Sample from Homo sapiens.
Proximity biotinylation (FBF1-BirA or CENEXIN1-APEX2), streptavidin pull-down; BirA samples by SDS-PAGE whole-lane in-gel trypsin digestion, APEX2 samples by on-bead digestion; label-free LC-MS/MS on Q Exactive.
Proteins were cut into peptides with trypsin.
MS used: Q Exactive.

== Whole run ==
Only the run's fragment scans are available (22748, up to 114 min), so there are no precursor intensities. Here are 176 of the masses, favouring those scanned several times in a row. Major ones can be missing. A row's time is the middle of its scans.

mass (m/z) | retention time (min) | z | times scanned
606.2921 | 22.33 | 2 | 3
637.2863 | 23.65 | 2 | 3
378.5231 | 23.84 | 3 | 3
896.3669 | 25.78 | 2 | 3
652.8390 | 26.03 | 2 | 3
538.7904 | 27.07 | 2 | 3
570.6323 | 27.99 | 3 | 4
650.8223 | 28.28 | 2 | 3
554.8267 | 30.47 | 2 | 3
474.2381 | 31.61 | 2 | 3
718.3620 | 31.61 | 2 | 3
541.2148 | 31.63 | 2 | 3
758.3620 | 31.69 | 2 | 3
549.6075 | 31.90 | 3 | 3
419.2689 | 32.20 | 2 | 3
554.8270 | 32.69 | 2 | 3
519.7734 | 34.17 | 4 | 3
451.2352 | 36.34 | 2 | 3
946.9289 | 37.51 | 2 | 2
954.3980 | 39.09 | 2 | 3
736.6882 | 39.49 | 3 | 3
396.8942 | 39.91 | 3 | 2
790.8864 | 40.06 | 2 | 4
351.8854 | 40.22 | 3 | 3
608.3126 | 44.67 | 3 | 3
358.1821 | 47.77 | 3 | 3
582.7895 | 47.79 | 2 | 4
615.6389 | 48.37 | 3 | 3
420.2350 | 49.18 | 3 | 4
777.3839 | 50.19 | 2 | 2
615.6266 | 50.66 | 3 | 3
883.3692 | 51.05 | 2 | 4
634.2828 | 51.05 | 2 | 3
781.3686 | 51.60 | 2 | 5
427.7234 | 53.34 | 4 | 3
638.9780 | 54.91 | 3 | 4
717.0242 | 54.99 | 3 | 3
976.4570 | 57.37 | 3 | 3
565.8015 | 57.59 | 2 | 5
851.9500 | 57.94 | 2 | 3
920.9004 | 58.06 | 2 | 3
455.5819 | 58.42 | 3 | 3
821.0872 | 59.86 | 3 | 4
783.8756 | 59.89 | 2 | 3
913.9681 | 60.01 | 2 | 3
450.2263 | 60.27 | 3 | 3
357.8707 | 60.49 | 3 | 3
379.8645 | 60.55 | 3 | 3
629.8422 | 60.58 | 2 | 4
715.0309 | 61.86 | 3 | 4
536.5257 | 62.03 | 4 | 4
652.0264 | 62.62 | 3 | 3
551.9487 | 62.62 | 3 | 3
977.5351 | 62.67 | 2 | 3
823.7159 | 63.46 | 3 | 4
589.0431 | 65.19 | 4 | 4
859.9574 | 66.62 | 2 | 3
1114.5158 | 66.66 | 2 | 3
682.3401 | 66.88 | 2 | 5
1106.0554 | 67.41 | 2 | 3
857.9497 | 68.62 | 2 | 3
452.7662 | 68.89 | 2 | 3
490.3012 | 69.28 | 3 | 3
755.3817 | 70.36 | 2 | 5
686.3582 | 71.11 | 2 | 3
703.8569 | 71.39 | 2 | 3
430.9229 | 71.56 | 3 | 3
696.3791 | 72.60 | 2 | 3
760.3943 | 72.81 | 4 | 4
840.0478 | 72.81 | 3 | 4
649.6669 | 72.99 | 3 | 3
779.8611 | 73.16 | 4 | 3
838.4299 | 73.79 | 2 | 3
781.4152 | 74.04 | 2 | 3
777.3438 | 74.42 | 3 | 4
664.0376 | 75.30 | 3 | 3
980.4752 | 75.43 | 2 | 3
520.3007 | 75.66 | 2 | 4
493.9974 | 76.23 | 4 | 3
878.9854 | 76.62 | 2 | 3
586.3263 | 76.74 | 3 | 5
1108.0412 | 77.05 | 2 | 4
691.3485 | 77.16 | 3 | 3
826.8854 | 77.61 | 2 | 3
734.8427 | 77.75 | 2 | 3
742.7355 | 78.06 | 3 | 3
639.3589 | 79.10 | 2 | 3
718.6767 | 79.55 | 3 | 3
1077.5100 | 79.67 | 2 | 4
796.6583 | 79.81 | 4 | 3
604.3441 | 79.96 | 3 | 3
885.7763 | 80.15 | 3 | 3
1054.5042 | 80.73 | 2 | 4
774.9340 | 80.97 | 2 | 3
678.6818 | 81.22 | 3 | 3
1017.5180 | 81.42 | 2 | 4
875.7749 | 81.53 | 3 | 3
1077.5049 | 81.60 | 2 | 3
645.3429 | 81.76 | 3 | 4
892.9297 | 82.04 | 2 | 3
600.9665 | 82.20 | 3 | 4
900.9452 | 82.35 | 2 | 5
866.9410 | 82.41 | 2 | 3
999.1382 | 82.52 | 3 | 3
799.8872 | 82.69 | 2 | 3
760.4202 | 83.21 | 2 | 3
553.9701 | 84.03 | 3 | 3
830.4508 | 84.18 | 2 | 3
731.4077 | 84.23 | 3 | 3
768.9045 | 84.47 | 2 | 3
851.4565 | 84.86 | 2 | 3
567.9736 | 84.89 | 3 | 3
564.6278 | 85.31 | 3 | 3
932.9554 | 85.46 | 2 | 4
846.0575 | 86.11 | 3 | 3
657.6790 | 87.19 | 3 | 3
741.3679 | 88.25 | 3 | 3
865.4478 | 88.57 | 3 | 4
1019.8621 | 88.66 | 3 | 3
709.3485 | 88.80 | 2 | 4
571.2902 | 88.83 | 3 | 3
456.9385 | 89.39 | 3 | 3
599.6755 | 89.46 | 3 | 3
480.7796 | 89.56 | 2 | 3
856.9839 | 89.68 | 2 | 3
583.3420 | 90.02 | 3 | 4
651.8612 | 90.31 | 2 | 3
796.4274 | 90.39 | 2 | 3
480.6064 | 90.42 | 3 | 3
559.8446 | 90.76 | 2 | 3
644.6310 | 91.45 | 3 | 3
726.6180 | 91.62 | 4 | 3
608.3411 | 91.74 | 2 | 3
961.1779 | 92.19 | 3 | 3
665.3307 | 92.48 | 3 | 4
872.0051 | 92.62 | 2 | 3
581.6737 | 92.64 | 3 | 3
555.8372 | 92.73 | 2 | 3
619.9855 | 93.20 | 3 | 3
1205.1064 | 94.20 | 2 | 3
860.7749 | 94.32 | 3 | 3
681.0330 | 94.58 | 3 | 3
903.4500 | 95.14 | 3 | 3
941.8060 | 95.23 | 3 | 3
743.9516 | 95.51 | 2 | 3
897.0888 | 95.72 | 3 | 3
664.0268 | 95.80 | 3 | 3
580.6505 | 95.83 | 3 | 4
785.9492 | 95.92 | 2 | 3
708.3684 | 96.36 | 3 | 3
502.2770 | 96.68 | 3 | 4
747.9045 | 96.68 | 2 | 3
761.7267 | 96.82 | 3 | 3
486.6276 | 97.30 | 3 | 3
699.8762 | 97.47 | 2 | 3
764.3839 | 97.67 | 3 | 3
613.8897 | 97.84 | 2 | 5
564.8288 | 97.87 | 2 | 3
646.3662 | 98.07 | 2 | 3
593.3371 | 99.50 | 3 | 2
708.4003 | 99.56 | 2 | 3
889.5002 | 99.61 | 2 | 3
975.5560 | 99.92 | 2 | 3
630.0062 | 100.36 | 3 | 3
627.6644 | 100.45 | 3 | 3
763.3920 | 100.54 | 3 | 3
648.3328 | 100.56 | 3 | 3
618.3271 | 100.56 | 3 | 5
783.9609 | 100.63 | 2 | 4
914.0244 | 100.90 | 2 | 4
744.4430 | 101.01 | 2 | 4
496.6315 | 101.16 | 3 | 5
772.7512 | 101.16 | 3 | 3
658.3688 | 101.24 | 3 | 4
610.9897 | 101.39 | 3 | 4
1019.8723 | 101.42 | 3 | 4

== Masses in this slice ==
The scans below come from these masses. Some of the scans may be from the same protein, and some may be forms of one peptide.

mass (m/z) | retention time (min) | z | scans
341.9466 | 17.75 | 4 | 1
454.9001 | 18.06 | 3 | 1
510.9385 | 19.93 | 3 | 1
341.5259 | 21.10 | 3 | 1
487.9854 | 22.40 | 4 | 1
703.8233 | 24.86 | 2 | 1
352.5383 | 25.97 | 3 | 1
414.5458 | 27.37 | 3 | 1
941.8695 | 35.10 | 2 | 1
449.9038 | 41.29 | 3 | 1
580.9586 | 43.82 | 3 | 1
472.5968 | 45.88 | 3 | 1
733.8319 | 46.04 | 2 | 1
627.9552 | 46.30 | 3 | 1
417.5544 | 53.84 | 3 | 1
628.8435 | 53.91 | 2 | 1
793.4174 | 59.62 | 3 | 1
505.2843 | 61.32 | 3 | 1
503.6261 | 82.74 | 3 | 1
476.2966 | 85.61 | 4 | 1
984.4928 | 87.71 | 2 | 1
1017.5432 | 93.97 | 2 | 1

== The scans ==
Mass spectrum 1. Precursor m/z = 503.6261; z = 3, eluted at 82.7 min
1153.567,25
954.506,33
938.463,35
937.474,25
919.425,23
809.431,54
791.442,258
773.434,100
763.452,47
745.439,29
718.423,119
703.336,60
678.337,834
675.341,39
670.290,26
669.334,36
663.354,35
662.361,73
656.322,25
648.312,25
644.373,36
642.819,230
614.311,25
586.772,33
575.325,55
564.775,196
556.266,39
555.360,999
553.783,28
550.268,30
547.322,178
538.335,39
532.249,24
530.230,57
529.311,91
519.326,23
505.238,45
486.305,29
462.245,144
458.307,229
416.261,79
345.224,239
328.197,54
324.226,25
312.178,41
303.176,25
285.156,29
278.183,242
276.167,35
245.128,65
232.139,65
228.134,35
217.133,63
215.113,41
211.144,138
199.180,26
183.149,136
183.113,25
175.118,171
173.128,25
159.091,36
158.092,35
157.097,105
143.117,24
Match: KLFGTPFYPLIGR [99%]
From: Terminal uridylyltransferase 4 (TUT4, Q5TAX3)
Fragment ions: {"158.092": "y1-NH3", "175.118": "y1", "183.149": "internal PL-CO", "211.144": "internal PL", "215.113": "y2-NH3", "217.133": "internal PF-CO", "232.139": "y2", "245.128": "internal PF", "278.183": "y5^2+", "324.226": "internal PLI", "328.197": "y3-NH3", "345.224": "y3", "458.307": "y4", "519.326": "a5", "529.311": "b5-H2O", "538.335": "y5-NH3", "547.322": "b5", "555.360": "y5", "644.373": "b6", "718.423": "y6", "763.452": "a7", "773.434": "b7-H2O", "791.442": "b7", "937.474": "b8-NH3", "954.506": "b8"}

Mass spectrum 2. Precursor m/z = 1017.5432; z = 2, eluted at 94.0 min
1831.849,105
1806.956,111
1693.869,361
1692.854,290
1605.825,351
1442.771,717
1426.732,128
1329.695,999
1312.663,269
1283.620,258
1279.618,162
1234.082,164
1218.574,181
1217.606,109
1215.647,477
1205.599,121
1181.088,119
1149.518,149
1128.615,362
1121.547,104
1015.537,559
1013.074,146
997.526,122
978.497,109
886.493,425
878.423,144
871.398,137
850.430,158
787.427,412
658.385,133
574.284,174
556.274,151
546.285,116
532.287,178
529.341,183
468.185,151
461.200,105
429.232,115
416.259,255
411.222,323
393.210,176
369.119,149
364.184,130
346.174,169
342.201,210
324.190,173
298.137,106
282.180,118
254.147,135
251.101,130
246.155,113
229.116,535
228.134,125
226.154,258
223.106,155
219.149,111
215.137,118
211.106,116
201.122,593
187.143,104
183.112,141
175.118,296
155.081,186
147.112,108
Match: EVLSYLNSLEVEELGLAR [99%]
From: Testis-specific Y-encoded-like protein 5 (TSPYL5, Q86VY4)
Fragment ions: {"175.118": "y1", "201.122": "a2", "211.106": "b2-H2O", "223.106": "internal SY-CO", "228.134": "internal LN", "229.116": "b2", "246.155": "y2", "251.101": "internal SY", "324.190": "b3-H2O", "342.201": "b3", "346.174": "internal LSY-H2O", "364.184": "internal LSY", "411.222": "b4-H2O", "416.259": "y4", "429.232": "b4", "529.341": "y5", "574.284": "b5-H2O", "658.385": "y6", "787.427": "y7", "886.493": "y8", "997.526": "y9-H2O", "1015.537": "y9", "1128.615": "y10", "1215.647": "y11", "1312.663": "y12-NH3", "1329.695": "y12", "1442.771": "y13", "1605.825": "y14", "1692.854": "y15", "1693.869": "y15 iso1"}

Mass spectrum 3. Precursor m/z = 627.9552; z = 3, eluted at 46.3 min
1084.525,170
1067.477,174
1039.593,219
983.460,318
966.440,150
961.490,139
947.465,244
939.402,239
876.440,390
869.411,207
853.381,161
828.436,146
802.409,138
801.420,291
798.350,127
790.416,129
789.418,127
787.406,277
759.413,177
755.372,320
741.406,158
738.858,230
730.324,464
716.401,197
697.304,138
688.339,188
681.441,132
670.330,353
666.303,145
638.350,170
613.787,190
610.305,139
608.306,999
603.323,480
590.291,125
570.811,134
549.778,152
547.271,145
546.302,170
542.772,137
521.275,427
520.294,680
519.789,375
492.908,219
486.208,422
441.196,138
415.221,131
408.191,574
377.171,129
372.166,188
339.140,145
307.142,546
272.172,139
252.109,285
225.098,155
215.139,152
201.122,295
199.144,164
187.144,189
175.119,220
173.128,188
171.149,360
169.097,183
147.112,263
Match: FSHNPNTTNNFSLTC[Carbamidomethyl]K [99%]
From: RecQ-mediated genome instability protein 1 (RMI1, Q9H9A7)
Fragment ions: {"147.112": "y1", "307.142": "y2", "339.140": "internal SHN", "372.166": "b3", "408.191": "y3", "441.196": "b8-H2O^2+", "486.208": "b4", "521.275": "y4", "590.291": "y5-H2O", "608.306": "y5", "697.304": "b6", "755.372": "y6", "798.350": "b7", "869.411": "y7", "966.440": "y8-NH3", "983.460": "y8", "1067.477": "y9-NH3"}

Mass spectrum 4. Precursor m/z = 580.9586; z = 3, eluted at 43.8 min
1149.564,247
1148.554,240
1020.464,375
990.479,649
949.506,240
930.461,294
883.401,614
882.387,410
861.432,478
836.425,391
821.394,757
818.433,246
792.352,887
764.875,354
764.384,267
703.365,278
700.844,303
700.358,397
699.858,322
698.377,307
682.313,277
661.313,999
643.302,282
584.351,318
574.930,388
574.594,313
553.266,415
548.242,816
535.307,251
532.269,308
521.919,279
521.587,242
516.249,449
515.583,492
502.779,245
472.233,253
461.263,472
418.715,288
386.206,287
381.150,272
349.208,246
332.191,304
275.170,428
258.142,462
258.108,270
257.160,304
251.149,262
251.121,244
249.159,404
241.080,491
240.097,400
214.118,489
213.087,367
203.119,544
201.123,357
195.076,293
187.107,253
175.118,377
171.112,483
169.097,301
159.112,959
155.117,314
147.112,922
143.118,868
Match: VNEHLKDIMEQEQK [99%]
From: Calmodulin-regulated spectrin-associated protein 2 (CAMSAP2, Q08AD1)
Fragment ions: {"147.112": "y1", "214.118": "b2", "257.160": "y2-H2O", "258.142": "y2-NH3", "275.170": "y2", "381.150": "internal NEH", "386.206": "y3-H2O", "418.715": "b7^2+", "532.269": "y4", "643.302": "y5-H2O", "661.313": "y5", "699.858": "y11^2+", "700.358": "y11^2+ iso1", "792.352": "y6", "821.394": "y13^2+", "836.425": "b7", "949.506": "b8", "1020.464": "y8", "1148.554": "y9", "1149.564": "y9 iso1"}

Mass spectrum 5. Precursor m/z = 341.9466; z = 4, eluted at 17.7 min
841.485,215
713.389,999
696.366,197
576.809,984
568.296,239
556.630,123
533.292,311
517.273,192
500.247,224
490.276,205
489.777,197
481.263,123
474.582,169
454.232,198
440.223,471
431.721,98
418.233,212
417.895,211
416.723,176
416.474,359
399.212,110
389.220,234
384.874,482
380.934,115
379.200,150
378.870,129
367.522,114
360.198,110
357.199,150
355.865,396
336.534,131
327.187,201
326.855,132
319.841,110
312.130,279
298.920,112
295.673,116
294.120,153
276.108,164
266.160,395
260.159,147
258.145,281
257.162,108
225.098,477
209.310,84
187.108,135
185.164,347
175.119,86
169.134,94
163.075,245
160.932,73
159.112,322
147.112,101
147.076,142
Match: LVSSHKPVQNQK [99%]
From: Aurora kinase A (AURKA, O14965)
Fragment ions: {"147.112": "y1", "159.112": "internal VS-CO", "185.164": "a2", "187.108": "internal VS", "225.098": "internal SH", "257.162": "y2-H2O", "258.145": "y2-NH3", "266.160": "internal HK", "294.120": "internal SSH-H2O", "312.130": "internal SSH", "326.855": "y8^3+", "355.865": "y9^3+", "357.199": "y6^2+", "384.874": "y10^3+", "389.220": "y3", "417.895": "y11^3+", "418.233": "y11^3+ iso1", "440.223": "internal SSHK", "481.263": "y8-NH3^2+", "489.777": "y8^2+", "490.276": "y8^2+ iso1", "500.247": "y4-NH3", "517.273": "y4", "533.292": "y9^2+", "568.296": "y10-NH3^2+", "576.809": "y10^2+", "696.366": "y6-NH3", "713.389": "y6", "841.485": "y7"}

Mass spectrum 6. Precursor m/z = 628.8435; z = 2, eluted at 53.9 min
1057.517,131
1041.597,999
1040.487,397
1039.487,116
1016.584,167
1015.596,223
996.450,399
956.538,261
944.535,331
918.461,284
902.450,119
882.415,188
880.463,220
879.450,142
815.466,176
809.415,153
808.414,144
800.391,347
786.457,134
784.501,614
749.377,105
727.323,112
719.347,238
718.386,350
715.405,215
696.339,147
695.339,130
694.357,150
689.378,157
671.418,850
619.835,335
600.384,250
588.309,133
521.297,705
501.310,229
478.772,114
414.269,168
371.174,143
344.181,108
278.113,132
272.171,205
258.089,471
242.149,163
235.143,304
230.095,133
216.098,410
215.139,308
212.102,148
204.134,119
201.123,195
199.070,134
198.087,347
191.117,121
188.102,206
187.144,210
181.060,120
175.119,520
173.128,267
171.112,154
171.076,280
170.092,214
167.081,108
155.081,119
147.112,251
Match: QSPC[Carbamidomethyl]IAVQVVR [98%]
From: DNA polymerase alpha subunit B (POLA2, Q14181)
Fragment ions: {"175.119": "y1", "188.102": "a2", "198.087": "b2-H2O", "199.070": "b2-NH3", "216.098": "b2", "371.174": "internal PC[Carbamidomethyl]I", "501.310": "y4", "521.297": "y9^2+", "600.384": "y5", "619.835": "precursor-H2O^2+", "671.418": "y6", "784.501": "y7", "944.535": "y8", "1041.597": "y9"}
Another precursor seems to contribute: VYNYMNAVER, 2+, precursor 629.80. Ions: y5 588.309, y6 719.347, y7 882.415, y8 996.450

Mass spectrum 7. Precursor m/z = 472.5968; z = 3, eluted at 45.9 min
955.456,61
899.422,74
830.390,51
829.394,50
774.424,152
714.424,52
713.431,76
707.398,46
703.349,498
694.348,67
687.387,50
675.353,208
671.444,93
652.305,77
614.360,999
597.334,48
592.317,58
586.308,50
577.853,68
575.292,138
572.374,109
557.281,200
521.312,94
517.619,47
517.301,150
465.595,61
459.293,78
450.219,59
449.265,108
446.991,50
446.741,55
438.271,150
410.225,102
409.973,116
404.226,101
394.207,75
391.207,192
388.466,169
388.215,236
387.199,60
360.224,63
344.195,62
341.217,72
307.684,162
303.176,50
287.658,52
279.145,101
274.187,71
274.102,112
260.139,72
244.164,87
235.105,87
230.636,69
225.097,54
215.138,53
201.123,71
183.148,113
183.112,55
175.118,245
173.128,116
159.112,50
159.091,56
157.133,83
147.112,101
Match: RFSPSQVPIQTR [99%]
From: Calmodulin-regulated spectrin-associated protein 2 (CAMSAP2, Q08AD1)
Fragment ions: {"175.118": "y1", "235.105": "internal FS", "279.145": "b5-H2O^2+", "307.684": "y5^2+", "387.199": "y3-NH3", "391.207": "b3", "404.226": "y3", "438.271": "internal QVPI", "517.301": "y4", "557.281": "b5-H2O", "575.292": "b5", "597.334": "y5-NH3", "614.360": "y5", "675.353": "a6", "703.349": "b6", "713.431": "y6"}

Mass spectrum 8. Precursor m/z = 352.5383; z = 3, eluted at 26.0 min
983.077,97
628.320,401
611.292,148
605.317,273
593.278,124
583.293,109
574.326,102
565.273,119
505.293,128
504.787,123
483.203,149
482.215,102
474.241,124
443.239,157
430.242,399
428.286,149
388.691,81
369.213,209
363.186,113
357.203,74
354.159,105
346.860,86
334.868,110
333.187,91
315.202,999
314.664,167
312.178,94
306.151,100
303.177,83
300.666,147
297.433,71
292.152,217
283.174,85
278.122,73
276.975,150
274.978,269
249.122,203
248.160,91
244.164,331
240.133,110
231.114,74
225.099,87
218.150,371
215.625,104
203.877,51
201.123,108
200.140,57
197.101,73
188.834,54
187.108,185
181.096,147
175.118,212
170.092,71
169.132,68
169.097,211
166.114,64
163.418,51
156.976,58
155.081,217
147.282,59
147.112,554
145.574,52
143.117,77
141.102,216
Match: KQFSHIPAK [99%]
From: Calmodulin-regulated spectrin-associated protein 2 (CAMSAP2, Q08AD1)
Fragment ions: {"147.112": "y1", "200.140": "y2-H2O", "201.123": "y2-NH3", "218.150": "y2", "240.133": "b2-NH3", "283.174": "y5^2+", "306.151": "b5-NH3^2+", "314.664": "b5^2+", "315.202": "y3", "346.860": "precursor-NH3^3+", "428.286": "y4", "611.292": "b5-NH3", "628.320": "b5"}

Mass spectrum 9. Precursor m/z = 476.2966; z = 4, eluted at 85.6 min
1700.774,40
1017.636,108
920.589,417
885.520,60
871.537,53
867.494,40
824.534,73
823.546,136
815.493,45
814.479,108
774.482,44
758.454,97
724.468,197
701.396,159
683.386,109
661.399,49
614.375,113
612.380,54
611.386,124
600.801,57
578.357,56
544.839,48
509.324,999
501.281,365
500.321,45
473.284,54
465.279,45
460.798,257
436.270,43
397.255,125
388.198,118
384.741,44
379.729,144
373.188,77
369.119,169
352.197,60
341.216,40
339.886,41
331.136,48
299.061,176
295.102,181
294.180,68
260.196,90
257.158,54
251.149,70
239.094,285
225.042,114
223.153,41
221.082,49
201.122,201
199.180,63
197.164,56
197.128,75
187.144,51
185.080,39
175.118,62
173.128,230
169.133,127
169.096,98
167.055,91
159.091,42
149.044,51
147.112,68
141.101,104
Match: KQMLISLAPPVLTLHLK [99%]
From: Ubiquitin carboxyl-terminal hydrolase 16 (USP16, Q9Y5T5)
Fragment ions: {"141.101": "internal AP-CO", "147.112": "y1", "169.096": "internal AP", "169.133": "internal PV-CO", "173.128": "internal IS-CO", "197.128": "internal PV", "201.122": "internal IS", "251.149": "b4^2+", "257.158": "b2", "260.196": "y2", "294.180": "internal PPV", "339.886": "y9^3+", "352.197": "internal TLH", "373.188": "internal QML", "388.198": "b3", "397.255": "y3", "460.798": "y8^2+", "465.279": "internal LTLH", "500.321": "y9-H2O^2+", "501.281": "b4", "509.324": "y9^2+", "544.839": "y10^2+", "611.386": "y5", "614.375": "b5", "661.399": "internal PVLTLH", "683.386": "b6-H2O", "701.396": "b6", "724.468": "y6", "814.479": "b7", "823.546": "y7", "885.520": "b8", "920.589": "y8", "1017.636": "y9"}

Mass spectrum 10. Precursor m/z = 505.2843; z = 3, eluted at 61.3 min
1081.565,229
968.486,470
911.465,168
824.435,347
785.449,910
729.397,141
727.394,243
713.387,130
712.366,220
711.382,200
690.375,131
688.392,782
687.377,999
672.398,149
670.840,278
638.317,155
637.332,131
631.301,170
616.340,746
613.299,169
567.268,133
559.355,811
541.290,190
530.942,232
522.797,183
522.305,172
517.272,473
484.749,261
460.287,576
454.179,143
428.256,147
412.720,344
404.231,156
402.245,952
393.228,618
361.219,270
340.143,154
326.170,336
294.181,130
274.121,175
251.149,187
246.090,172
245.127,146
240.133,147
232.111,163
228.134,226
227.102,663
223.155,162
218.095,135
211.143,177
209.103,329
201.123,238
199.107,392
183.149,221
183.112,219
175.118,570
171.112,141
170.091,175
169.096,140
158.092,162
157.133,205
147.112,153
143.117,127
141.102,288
Match: QKFPEVPEVVVSR [99%]
From: TGF-beta-activated kinase 1 and MAP3K7-binding protein 2 (TAB2, Q9NYJ8)
Fragment ions: {"158.092": "y1-NH3", "175.118": "y1", "240.133": "b2-NH3", "245.127": "y2-NH3", "326.170": "internal PEV", "361.219": "y3", "393.228": "y7^2+", "404.231": "b3", "460.287": "y4", "559.355": "y5", "613.299": "b5-NH3", "688.392": "y6", "711.382": "b6-H2O", "712.366": "b6-NH3", "729.397": "b6", "785.449": "y7"}

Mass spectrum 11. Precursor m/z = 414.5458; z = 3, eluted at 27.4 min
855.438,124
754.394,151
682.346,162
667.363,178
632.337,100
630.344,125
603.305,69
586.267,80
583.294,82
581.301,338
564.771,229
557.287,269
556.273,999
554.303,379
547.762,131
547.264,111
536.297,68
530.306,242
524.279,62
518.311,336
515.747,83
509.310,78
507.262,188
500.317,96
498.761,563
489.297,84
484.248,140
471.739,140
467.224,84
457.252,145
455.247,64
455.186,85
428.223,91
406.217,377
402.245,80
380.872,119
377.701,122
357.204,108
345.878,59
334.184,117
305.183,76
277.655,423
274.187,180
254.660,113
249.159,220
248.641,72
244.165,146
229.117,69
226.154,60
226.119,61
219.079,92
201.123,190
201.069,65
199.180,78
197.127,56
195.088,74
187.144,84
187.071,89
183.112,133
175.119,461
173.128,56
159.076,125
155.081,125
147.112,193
Match: LDASTSHQNLR [99%]
From: Fibronectin type III and SPRY domain-containing protein 1 (FSD1, Q9BTV5)
Fragment ions: {"175.119": "y1", "201.123": "a2", "229.117": "b2", "334.184": "y5^2+", "377.701": "y6^2+", "402.245": "y3", "428.223": "y7^2+", "471.739": "y8^2+", "507.262": "y9^2+", "530.306": "y4", "564.771": "y10^2+", "667.363": "y5", "754.394": "y6", "855.438": "y7"}

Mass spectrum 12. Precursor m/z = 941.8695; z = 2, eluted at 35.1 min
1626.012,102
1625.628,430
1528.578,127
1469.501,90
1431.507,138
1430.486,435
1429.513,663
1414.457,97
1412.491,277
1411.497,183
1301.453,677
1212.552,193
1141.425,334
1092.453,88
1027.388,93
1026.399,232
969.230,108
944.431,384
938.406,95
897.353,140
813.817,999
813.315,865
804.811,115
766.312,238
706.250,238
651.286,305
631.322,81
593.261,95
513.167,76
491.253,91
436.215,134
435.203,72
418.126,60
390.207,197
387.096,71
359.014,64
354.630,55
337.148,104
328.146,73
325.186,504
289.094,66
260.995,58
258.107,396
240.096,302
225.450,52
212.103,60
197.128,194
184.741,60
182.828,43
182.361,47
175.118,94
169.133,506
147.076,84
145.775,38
Match: EQPVQC[Carbamidomethyl]DEMDC[Carbamidomethyl]TSQR [99%]
From: Terminal uridylyltransferase 4 (TUT4, Q5TAX3)
Fragment ions: {"169.133": "internal PV-CO", "175.118": "y1", "197.128": "internal PV", "240.096": "b2-H2O", "258.107": "b2", "289.094": "internal QC[Carbamidomethyl]", "325.186": "internal QPV", "337.148": "b3-H2O", "390.207": "y3", "436.215": "b4-H2O", "491.253": "y4", "651.286": "y5", "706.250": "y11-H2O^2+", "766.312": "y6", "804.811": "y13-NH3^2+", "813.315": "y13^2+", "813.817": "y13^2+ iso1", "897.353": "y7", "1026.399": "y8", "1141.425": "y9", "1301.453": "y10", "1411.497": "y11-H2O", "1412.491": "y11-NH3", "1429.513": "y11", "1528.578": "y12", "1625.628": "y13"}

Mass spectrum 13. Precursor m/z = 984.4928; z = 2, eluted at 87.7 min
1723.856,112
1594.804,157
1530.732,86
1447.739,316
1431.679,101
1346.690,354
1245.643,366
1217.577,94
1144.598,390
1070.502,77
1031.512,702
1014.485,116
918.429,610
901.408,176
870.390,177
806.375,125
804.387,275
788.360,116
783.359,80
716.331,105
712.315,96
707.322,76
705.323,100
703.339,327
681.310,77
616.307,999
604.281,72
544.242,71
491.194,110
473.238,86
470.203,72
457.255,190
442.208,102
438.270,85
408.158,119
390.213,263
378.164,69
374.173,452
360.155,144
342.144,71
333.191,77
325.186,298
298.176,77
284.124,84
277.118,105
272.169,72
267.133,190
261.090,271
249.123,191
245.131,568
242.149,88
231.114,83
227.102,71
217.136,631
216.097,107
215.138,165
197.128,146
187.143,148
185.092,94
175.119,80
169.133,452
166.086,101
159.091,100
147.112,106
Match: IMEFTTTLLNTSPEGWK [99%]
From: DNA-dependent protein kinase catalytic subunit (PRKDC, P78527)
Fragment ions: {"147.112": "y1", "159.091": "W immonium", "185.092": "internal SP", "187.143": "internal TL-CO", "197.128": "internal TL-H2O", "215.138": "internal TL", "216.097": "internal NT", "217.136": "a2", "227.102": "internal PE", "231.114": "internal FT-H2O", "245.131": "b2", "249.123": "internal FT", "261.090": "internal ME", "277.118": "internal EF", "284.124": "internal PEG", "333.191": "y2", "360.155": "internal EFT-H2O", "374.173": "b3", "378.164": "internal EFT", "390.213": "y3", "408.158": "internal MEF", "470.203": "internal PEGW", "604.281": "b5-H2O", "616.307": "y5", "703.339": "y6", "705.323": "b6-H2O", "804.387": "y7", "806.375": "b7-H2O", "901.408": "y8-NH3", "918.429": "y8", "1014.485": "y9-NH3", "1031.512": "y9", "1144.598": "y10", "1245.643": "y11", "1346.690": "y12", "1447.739": "y13", "1594.804": "y14", "1723.856": "y15"}

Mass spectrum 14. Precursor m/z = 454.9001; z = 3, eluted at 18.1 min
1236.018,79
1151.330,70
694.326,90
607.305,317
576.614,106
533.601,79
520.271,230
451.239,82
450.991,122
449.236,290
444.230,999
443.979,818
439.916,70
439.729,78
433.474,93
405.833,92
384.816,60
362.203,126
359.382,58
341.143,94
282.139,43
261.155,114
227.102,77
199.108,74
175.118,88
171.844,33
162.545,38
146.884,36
Match: IKPENSSSASTGGK [90%]
From: Cytospin-A (SPECC1L, Q69YQ0)
Fragment ions: {"261.155": "y3", "341.143": "internal PEN", "362.203": "y4", "449.236": "y5", "520.271": "y6", "607.305": "y7", "694.326": "y8"}

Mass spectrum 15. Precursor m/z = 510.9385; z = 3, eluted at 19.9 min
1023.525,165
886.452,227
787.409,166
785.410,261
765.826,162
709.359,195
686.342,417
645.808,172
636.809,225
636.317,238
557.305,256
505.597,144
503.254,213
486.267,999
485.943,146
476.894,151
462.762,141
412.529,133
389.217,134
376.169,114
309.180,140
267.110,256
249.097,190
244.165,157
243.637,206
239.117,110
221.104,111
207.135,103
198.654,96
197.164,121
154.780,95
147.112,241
Match: LKEHHTVEAPGGQK [99%]
From: Calmodulin-regulated spectrin-associated protein 2 (CAMSAP2, Q08AD1)
Fragment ions: {"147.112": "y1", "243.637": "y5^2+", "249.097": "internal EH-H2O", "267.110": "internal EH", "376.169": "internal HHT", "389.217": "y4", "486.267": "y5", "503.254": "y10-H2O^2+", "557.305": "y6", "636.317": "y12-H2O^2+", "636.809": "y12-NH3^2+", "686.342": "y7", "709.359": "y13^2+", "785.410": "y8", "886.452": "y9", "1023.525": "y10"}

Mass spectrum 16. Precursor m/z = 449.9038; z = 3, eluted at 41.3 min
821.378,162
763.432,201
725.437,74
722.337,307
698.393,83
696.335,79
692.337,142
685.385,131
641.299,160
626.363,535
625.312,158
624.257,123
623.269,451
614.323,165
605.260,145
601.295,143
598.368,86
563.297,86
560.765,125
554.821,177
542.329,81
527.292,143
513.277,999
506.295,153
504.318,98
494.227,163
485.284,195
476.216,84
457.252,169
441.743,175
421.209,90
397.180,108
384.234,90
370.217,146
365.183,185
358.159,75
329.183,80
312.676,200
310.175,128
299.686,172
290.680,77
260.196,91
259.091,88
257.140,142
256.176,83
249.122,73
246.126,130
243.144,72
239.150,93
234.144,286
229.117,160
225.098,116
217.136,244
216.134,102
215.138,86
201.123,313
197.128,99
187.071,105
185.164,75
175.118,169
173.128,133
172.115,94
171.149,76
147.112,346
Match: VRQEIVEEMSK [99%]
From: Terminal uridylyltransferase 4 (TUT4, Q5TAX3)
Fragment ions: {"147.112": "y1", "201.123": "internal VE-CO", "216.134": "y2-H2O", "229.117": "internal VE", "234.144": "y2", "239.150": "b2-NH3", "256.176": "b2", "257.140": "b4^2+", "259.091": "internal EE", "358.159": "internal VEE", "365.183": "y3", "384.234": "b3", "476.216": "y4-H2O", "485.284": "a4", "494.227": "y4", "513.277": "b4", "527.292": "internal RQEI", "598.368": "a5", "601.295": "b10^2+", "605.260": "y5-H2O", "623.269": "y5", "626.363": "b5", "722.337": "y6"}

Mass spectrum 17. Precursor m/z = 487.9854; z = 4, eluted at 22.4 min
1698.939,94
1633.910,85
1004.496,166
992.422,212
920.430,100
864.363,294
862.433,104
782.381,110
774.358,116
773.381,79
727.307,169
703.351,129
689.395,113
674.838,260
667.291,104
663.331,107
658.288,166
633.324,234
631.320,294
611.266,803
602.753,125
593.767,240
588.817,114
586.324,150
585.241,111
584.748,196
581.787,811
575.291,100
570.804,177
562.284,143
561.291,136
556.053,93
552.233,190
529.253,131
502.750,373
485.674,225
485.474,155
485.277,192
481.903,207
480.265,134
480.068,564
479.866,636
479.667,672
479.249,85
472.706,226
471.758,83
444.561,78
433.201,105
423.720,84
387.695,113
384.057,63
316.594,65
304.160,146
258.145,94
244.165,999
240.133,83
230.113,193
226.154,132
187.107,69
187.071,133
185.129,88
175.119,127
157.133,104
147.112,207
Match: GAAGENTSVSAGEEKKEER [99%]
From: Testis-specific Y-encoded-like protein 5 (TSPYL5, Q86VY4)
Fragment ions: {"175.119": "y1", "240.133": "internal VSA-H2O", "258.145": "internal VSA", "304.160": "y2", "433.201": "y3", "502.750": "y8^2+", "561.291": "y4", "581.787": "y10^2+", "631.320": "y11^2+", "674.838": "y12^2+", "689.395": "y5", "773.381": "y14-H2O^2+", "782.381": "y14^2+", "1004.496": "y8"}

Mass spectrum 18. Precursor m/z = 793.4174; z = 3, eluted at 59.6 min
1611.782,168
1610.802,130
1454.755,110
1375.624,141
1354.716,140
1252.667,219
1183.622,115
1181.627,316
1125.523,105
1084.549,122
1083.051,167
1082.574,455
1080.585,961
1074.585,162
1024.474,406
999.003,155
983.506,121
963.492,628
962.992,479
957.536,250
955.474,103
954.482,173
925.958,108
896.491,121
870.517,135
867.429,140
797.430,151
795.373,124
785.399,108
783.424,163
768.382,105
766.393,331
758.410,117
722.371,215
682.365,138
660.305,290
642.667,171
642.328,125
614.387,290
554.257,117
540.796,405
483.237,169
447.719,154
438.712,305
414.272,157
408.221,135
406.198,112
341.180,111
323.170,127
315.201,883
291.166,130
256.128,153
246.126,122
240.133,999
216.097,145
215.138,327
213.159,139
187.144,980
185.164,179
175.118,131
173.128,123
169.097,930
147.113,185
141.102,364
Match: TLPAAPASTNTTATPSLTHMVPAK [99%]
From: Phosphatase and actin regulator 4 (PHACTR4, Q8IZ21)
Fragment ions: {"147.113": "y1", "187.144": "a2", "215.138": "b2", "240.133": "internal PAA", "256.128": "internal PAS", "315.201": "y3", "408.221": "internal PAAPA", "414.272": "y4", "483.237": "internal LTHM", "540.796": "y10^2+", "682.365": "y6", "766.393": "y7-NH3", "783.424": "y7", "896.491": "y8", "954.482": "y19-NH3^2+", "962.992": "y19^2+", "963.492": "y19^2+ iso1", "1080.585": "y10", "1181.627": "y11", "1252.667": "y12", "1454.755": "y14"}

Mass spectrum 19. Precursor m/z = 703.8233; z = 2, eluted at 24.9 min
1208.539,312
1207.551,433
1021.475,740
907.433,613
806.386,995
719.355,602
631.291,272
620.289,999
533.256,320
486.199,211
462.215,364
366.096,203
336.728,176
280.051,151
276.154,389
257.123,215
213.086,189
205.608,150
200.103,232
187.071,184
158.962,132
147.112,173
Match: GAAGENTSVSAGEEK [99%]
From: Testis-specific Y-encoded-like protein 5 (TSPYL5, Q86VY4)
Fragment ions: {"147.112": "y1", "187.071": "internal GE", "200.103": "b3", "257.123": "b4", "276.154": "y2", "462.215": "y4", "533.256": "y5", "620.289": "y6", "719.355": "y7", "806.386": "y8", "907.433": "y9", "1021.475": "y10", "1207.551": "y12"}

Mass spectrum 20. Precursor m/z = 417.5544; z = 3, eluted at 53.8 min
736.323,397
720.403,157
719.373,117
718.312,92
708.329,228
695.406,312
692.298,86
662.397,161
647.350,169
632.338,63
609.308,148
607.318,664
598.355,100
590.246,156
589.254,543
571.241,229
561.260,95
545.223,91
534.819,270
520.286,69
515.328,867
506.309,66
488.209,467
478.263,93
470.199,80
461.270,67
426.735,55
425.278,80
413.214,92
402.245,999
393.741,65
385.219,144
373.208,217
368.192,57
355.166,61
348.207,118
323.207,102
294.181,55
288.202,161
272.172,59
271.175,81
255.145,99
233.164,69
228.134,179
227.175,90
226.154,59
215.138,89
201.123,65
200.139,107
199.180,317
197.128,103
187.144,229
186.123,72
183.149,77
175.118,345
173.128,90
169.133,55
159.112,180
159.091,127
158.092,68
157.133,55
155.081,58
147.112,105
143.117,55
Match: ERSDTFINLR [99%]
From: Calpain-2 catalytic subunit (CAPN2, P17655)
Fragment ions: {"158.092": "y1-NH3", "175.118": "y1", "200.139": "internal IN-CO", "228.134": "internal IN", "271.175": "y2-NH3", "288.202": "y2", "385.219": "y3-NH3", "402.245": "y3", "470.199": "b4-H2O", "488.209": "b4", "515.328": "y4", "561.260": "a5", "571.241": "b5-H2O", "589.254": "b5", "662.397": "y5", "708.329": "a6", "718.312": "b6-H2O", "736.323": "b6"}

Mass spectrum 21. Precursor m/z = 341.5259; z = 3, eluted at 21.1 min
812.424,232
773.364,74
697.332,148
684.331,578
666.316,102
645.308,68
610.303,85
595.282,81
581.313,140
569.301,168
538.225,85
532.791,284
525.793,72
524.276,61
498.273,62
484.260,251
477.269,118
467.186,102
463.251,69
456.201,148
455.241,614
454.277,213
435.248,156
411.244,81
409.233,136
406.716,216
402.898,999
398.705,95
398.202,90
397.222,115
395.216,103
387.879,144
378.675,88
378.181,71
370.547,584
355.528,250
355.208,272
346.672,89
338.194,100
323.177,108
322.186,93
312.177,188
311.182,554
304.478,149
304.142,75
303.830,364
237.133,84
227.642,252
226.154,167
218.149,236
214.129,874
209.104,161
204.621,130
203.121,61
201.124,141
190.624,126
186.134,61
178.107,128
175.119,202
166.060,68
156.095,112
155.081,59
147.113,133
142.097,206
Match: LPKDDVHAK [99%]
From: DNA-dependent protein kinase catalytic subunit (PRKDC, P78527)
Fragment ions: {"147.113": "y1", "178.107": "y3^2+", "201.124": "y2-NH3", "218.149": "y2", "227.642": "y4^2+", "303.830": "y8^3+", "355.208": "y3", "398.202": "y7-NH3^2+", "406.716": "y7^2+", "454.277": "y4", "455.241": "y8^2+", "467.186": "internal DDVH", "666.316": "y6-H2O", "684.331": "y6", "812.424": "y7"}

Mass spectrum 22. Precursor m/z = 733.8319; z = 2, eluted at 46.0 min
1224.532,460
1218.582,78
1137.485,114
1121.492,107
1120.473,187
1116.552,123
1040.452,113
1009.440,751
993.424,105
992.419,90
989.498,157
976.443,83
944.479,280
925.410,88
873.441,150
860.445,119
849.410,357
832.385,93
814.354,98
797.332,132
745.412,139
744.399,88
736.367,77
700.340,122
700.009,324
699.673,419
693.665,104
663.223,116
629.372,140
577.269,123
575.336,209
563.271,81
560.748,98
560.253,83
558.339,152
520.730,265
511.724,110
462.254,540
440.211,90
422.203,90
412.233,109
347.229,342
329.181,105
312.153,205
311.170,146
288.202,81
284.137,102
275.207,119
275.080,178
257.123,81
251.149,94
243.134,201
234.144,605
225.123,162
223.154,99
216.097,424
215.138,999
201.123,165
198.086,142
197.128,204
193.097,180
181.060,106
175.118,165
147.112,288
Match: ELSQC[Carbamidomethyl]NC[Carbamidomethyl]IDLSK [99%]
From: Terminal uridylyltransferase 4 (TUT4, Q5TAX3)
Fragment ions: {"147.112": "y1", "198.086": "internal SQ-H2O", "201.123": "internal LS", "215.138": "a2", "216.097": "internal SQ", "225.123": "b2-H2O", "234.144": "y2", "243.134": "b2", "275.080": "internal C[Carbamidomethyl]N", "311.170": "internal LSQ-H2O", "312.153": "b3-H2O", "329.181": "internal LSQ", "347.229": "y3", "440.211": "b4-H2O", "462.254": "y4", "560.253": "y9-H2O^2+", "575.336": "y5", "832.385": "y7-NH3", "849.410": "y7", "992.419": "y8-NH3", "993.424": "y8-NH3 iso1", "1009.440": "y8", "1120.473": "y9-NH3", "1224.532": "y10"}

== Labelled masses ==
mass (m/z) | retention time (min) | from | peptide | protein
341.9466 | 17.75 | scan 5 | LVSSHKPVQNQK | AURKA
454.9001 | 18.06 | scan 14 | IKPENSSSASTGGK | SPECC1L
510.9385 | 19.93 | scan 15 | LKEHHTVEAPGGQK | CAMSAP2
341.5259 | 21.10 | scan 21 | LPKDDVHAK | PRKDC
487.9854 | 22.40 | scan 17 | GAAGENTSVSAGEEKKEER | TSPYL5
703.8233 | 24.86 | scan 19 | GAAGENTSVSAGEEK | TSPYL5
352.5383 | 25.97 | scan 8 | KQFSHIPAK | CAMSAP2
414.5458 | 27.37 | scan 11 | LDASTSHQNLR | FSD1
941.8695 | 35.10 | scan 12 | EQPVQC[Carbamidomethyl]DEMDC[Carbamidomethyl]TSQR | TUT4
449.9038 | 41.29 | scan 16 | VRQEIVEEMSK | TUT4
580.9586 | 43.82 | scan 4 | VNEHLKDIMEQEQK | CAMSAP2
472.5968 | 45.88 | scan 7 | RFSPSQVPIQTR | CAMSAP2
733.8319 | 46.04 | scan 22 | ELSQC[Carbamidomethyl]NC[Carbamidomethyl]IDLSK | TUT4
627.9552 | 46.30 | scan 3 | FSHNPNTTNNFSLTC[Carbamidomethyl]K | RMI1
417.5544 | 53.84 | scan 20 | ERSDTFINLR | CAPN2
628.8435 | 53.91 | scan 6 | QSPC[Carbamidomethyl]IAVQVVR | POLA2
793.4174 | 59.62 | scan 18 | TLPAAPASTNTTATPSLTHMVPAK | PHACTR4
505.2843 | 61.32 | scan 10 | QKFPEVPEVVVSR | TAB2
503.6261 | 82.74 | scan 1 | KLFGTPFYPLIGR | TUT4
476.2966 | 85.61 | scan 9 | KQMLISLAPPVLTLHLK | USP16
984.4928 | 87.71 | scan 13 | IMEFTTTLLNTSPEGWK | PRKDC
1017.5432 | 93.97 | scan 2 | EVLSYLNSLEVEELGLAR | TSPYL5

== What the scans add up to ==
- Scans 1, 12, 16 and 22: 4 peptides of Terminal uridylyltransferase 4 (TUT4, Q5TAX3). These scans cover residues 375-385, 761-775, 829-840 and 1260-1272 of its 1644 residues.
- Scans 2, 17 and 19: 3 peptides of Testis-specific Y-encoded-like protein 5 (TSPYL5, Q86VY4). These scans cover residues 171-189 and 272-289 of its 417 residues.
- Scans 4, 7, 8 and 15: 4 peptides of Calmodulin-regulated spectrin-associated protein 2 (CAMSAP2, Q08AD1). These scans cover residues 188-215, 1017-1028 and 1449-1457 of its 1489 residues.
- Scans 13 and 21: 2 peptides of DNA-dependent protein kinase catalytic subunit (PRKDC, P78527). These scans cover residues 1341-1357 and 1884-1892 of its 4128 residues.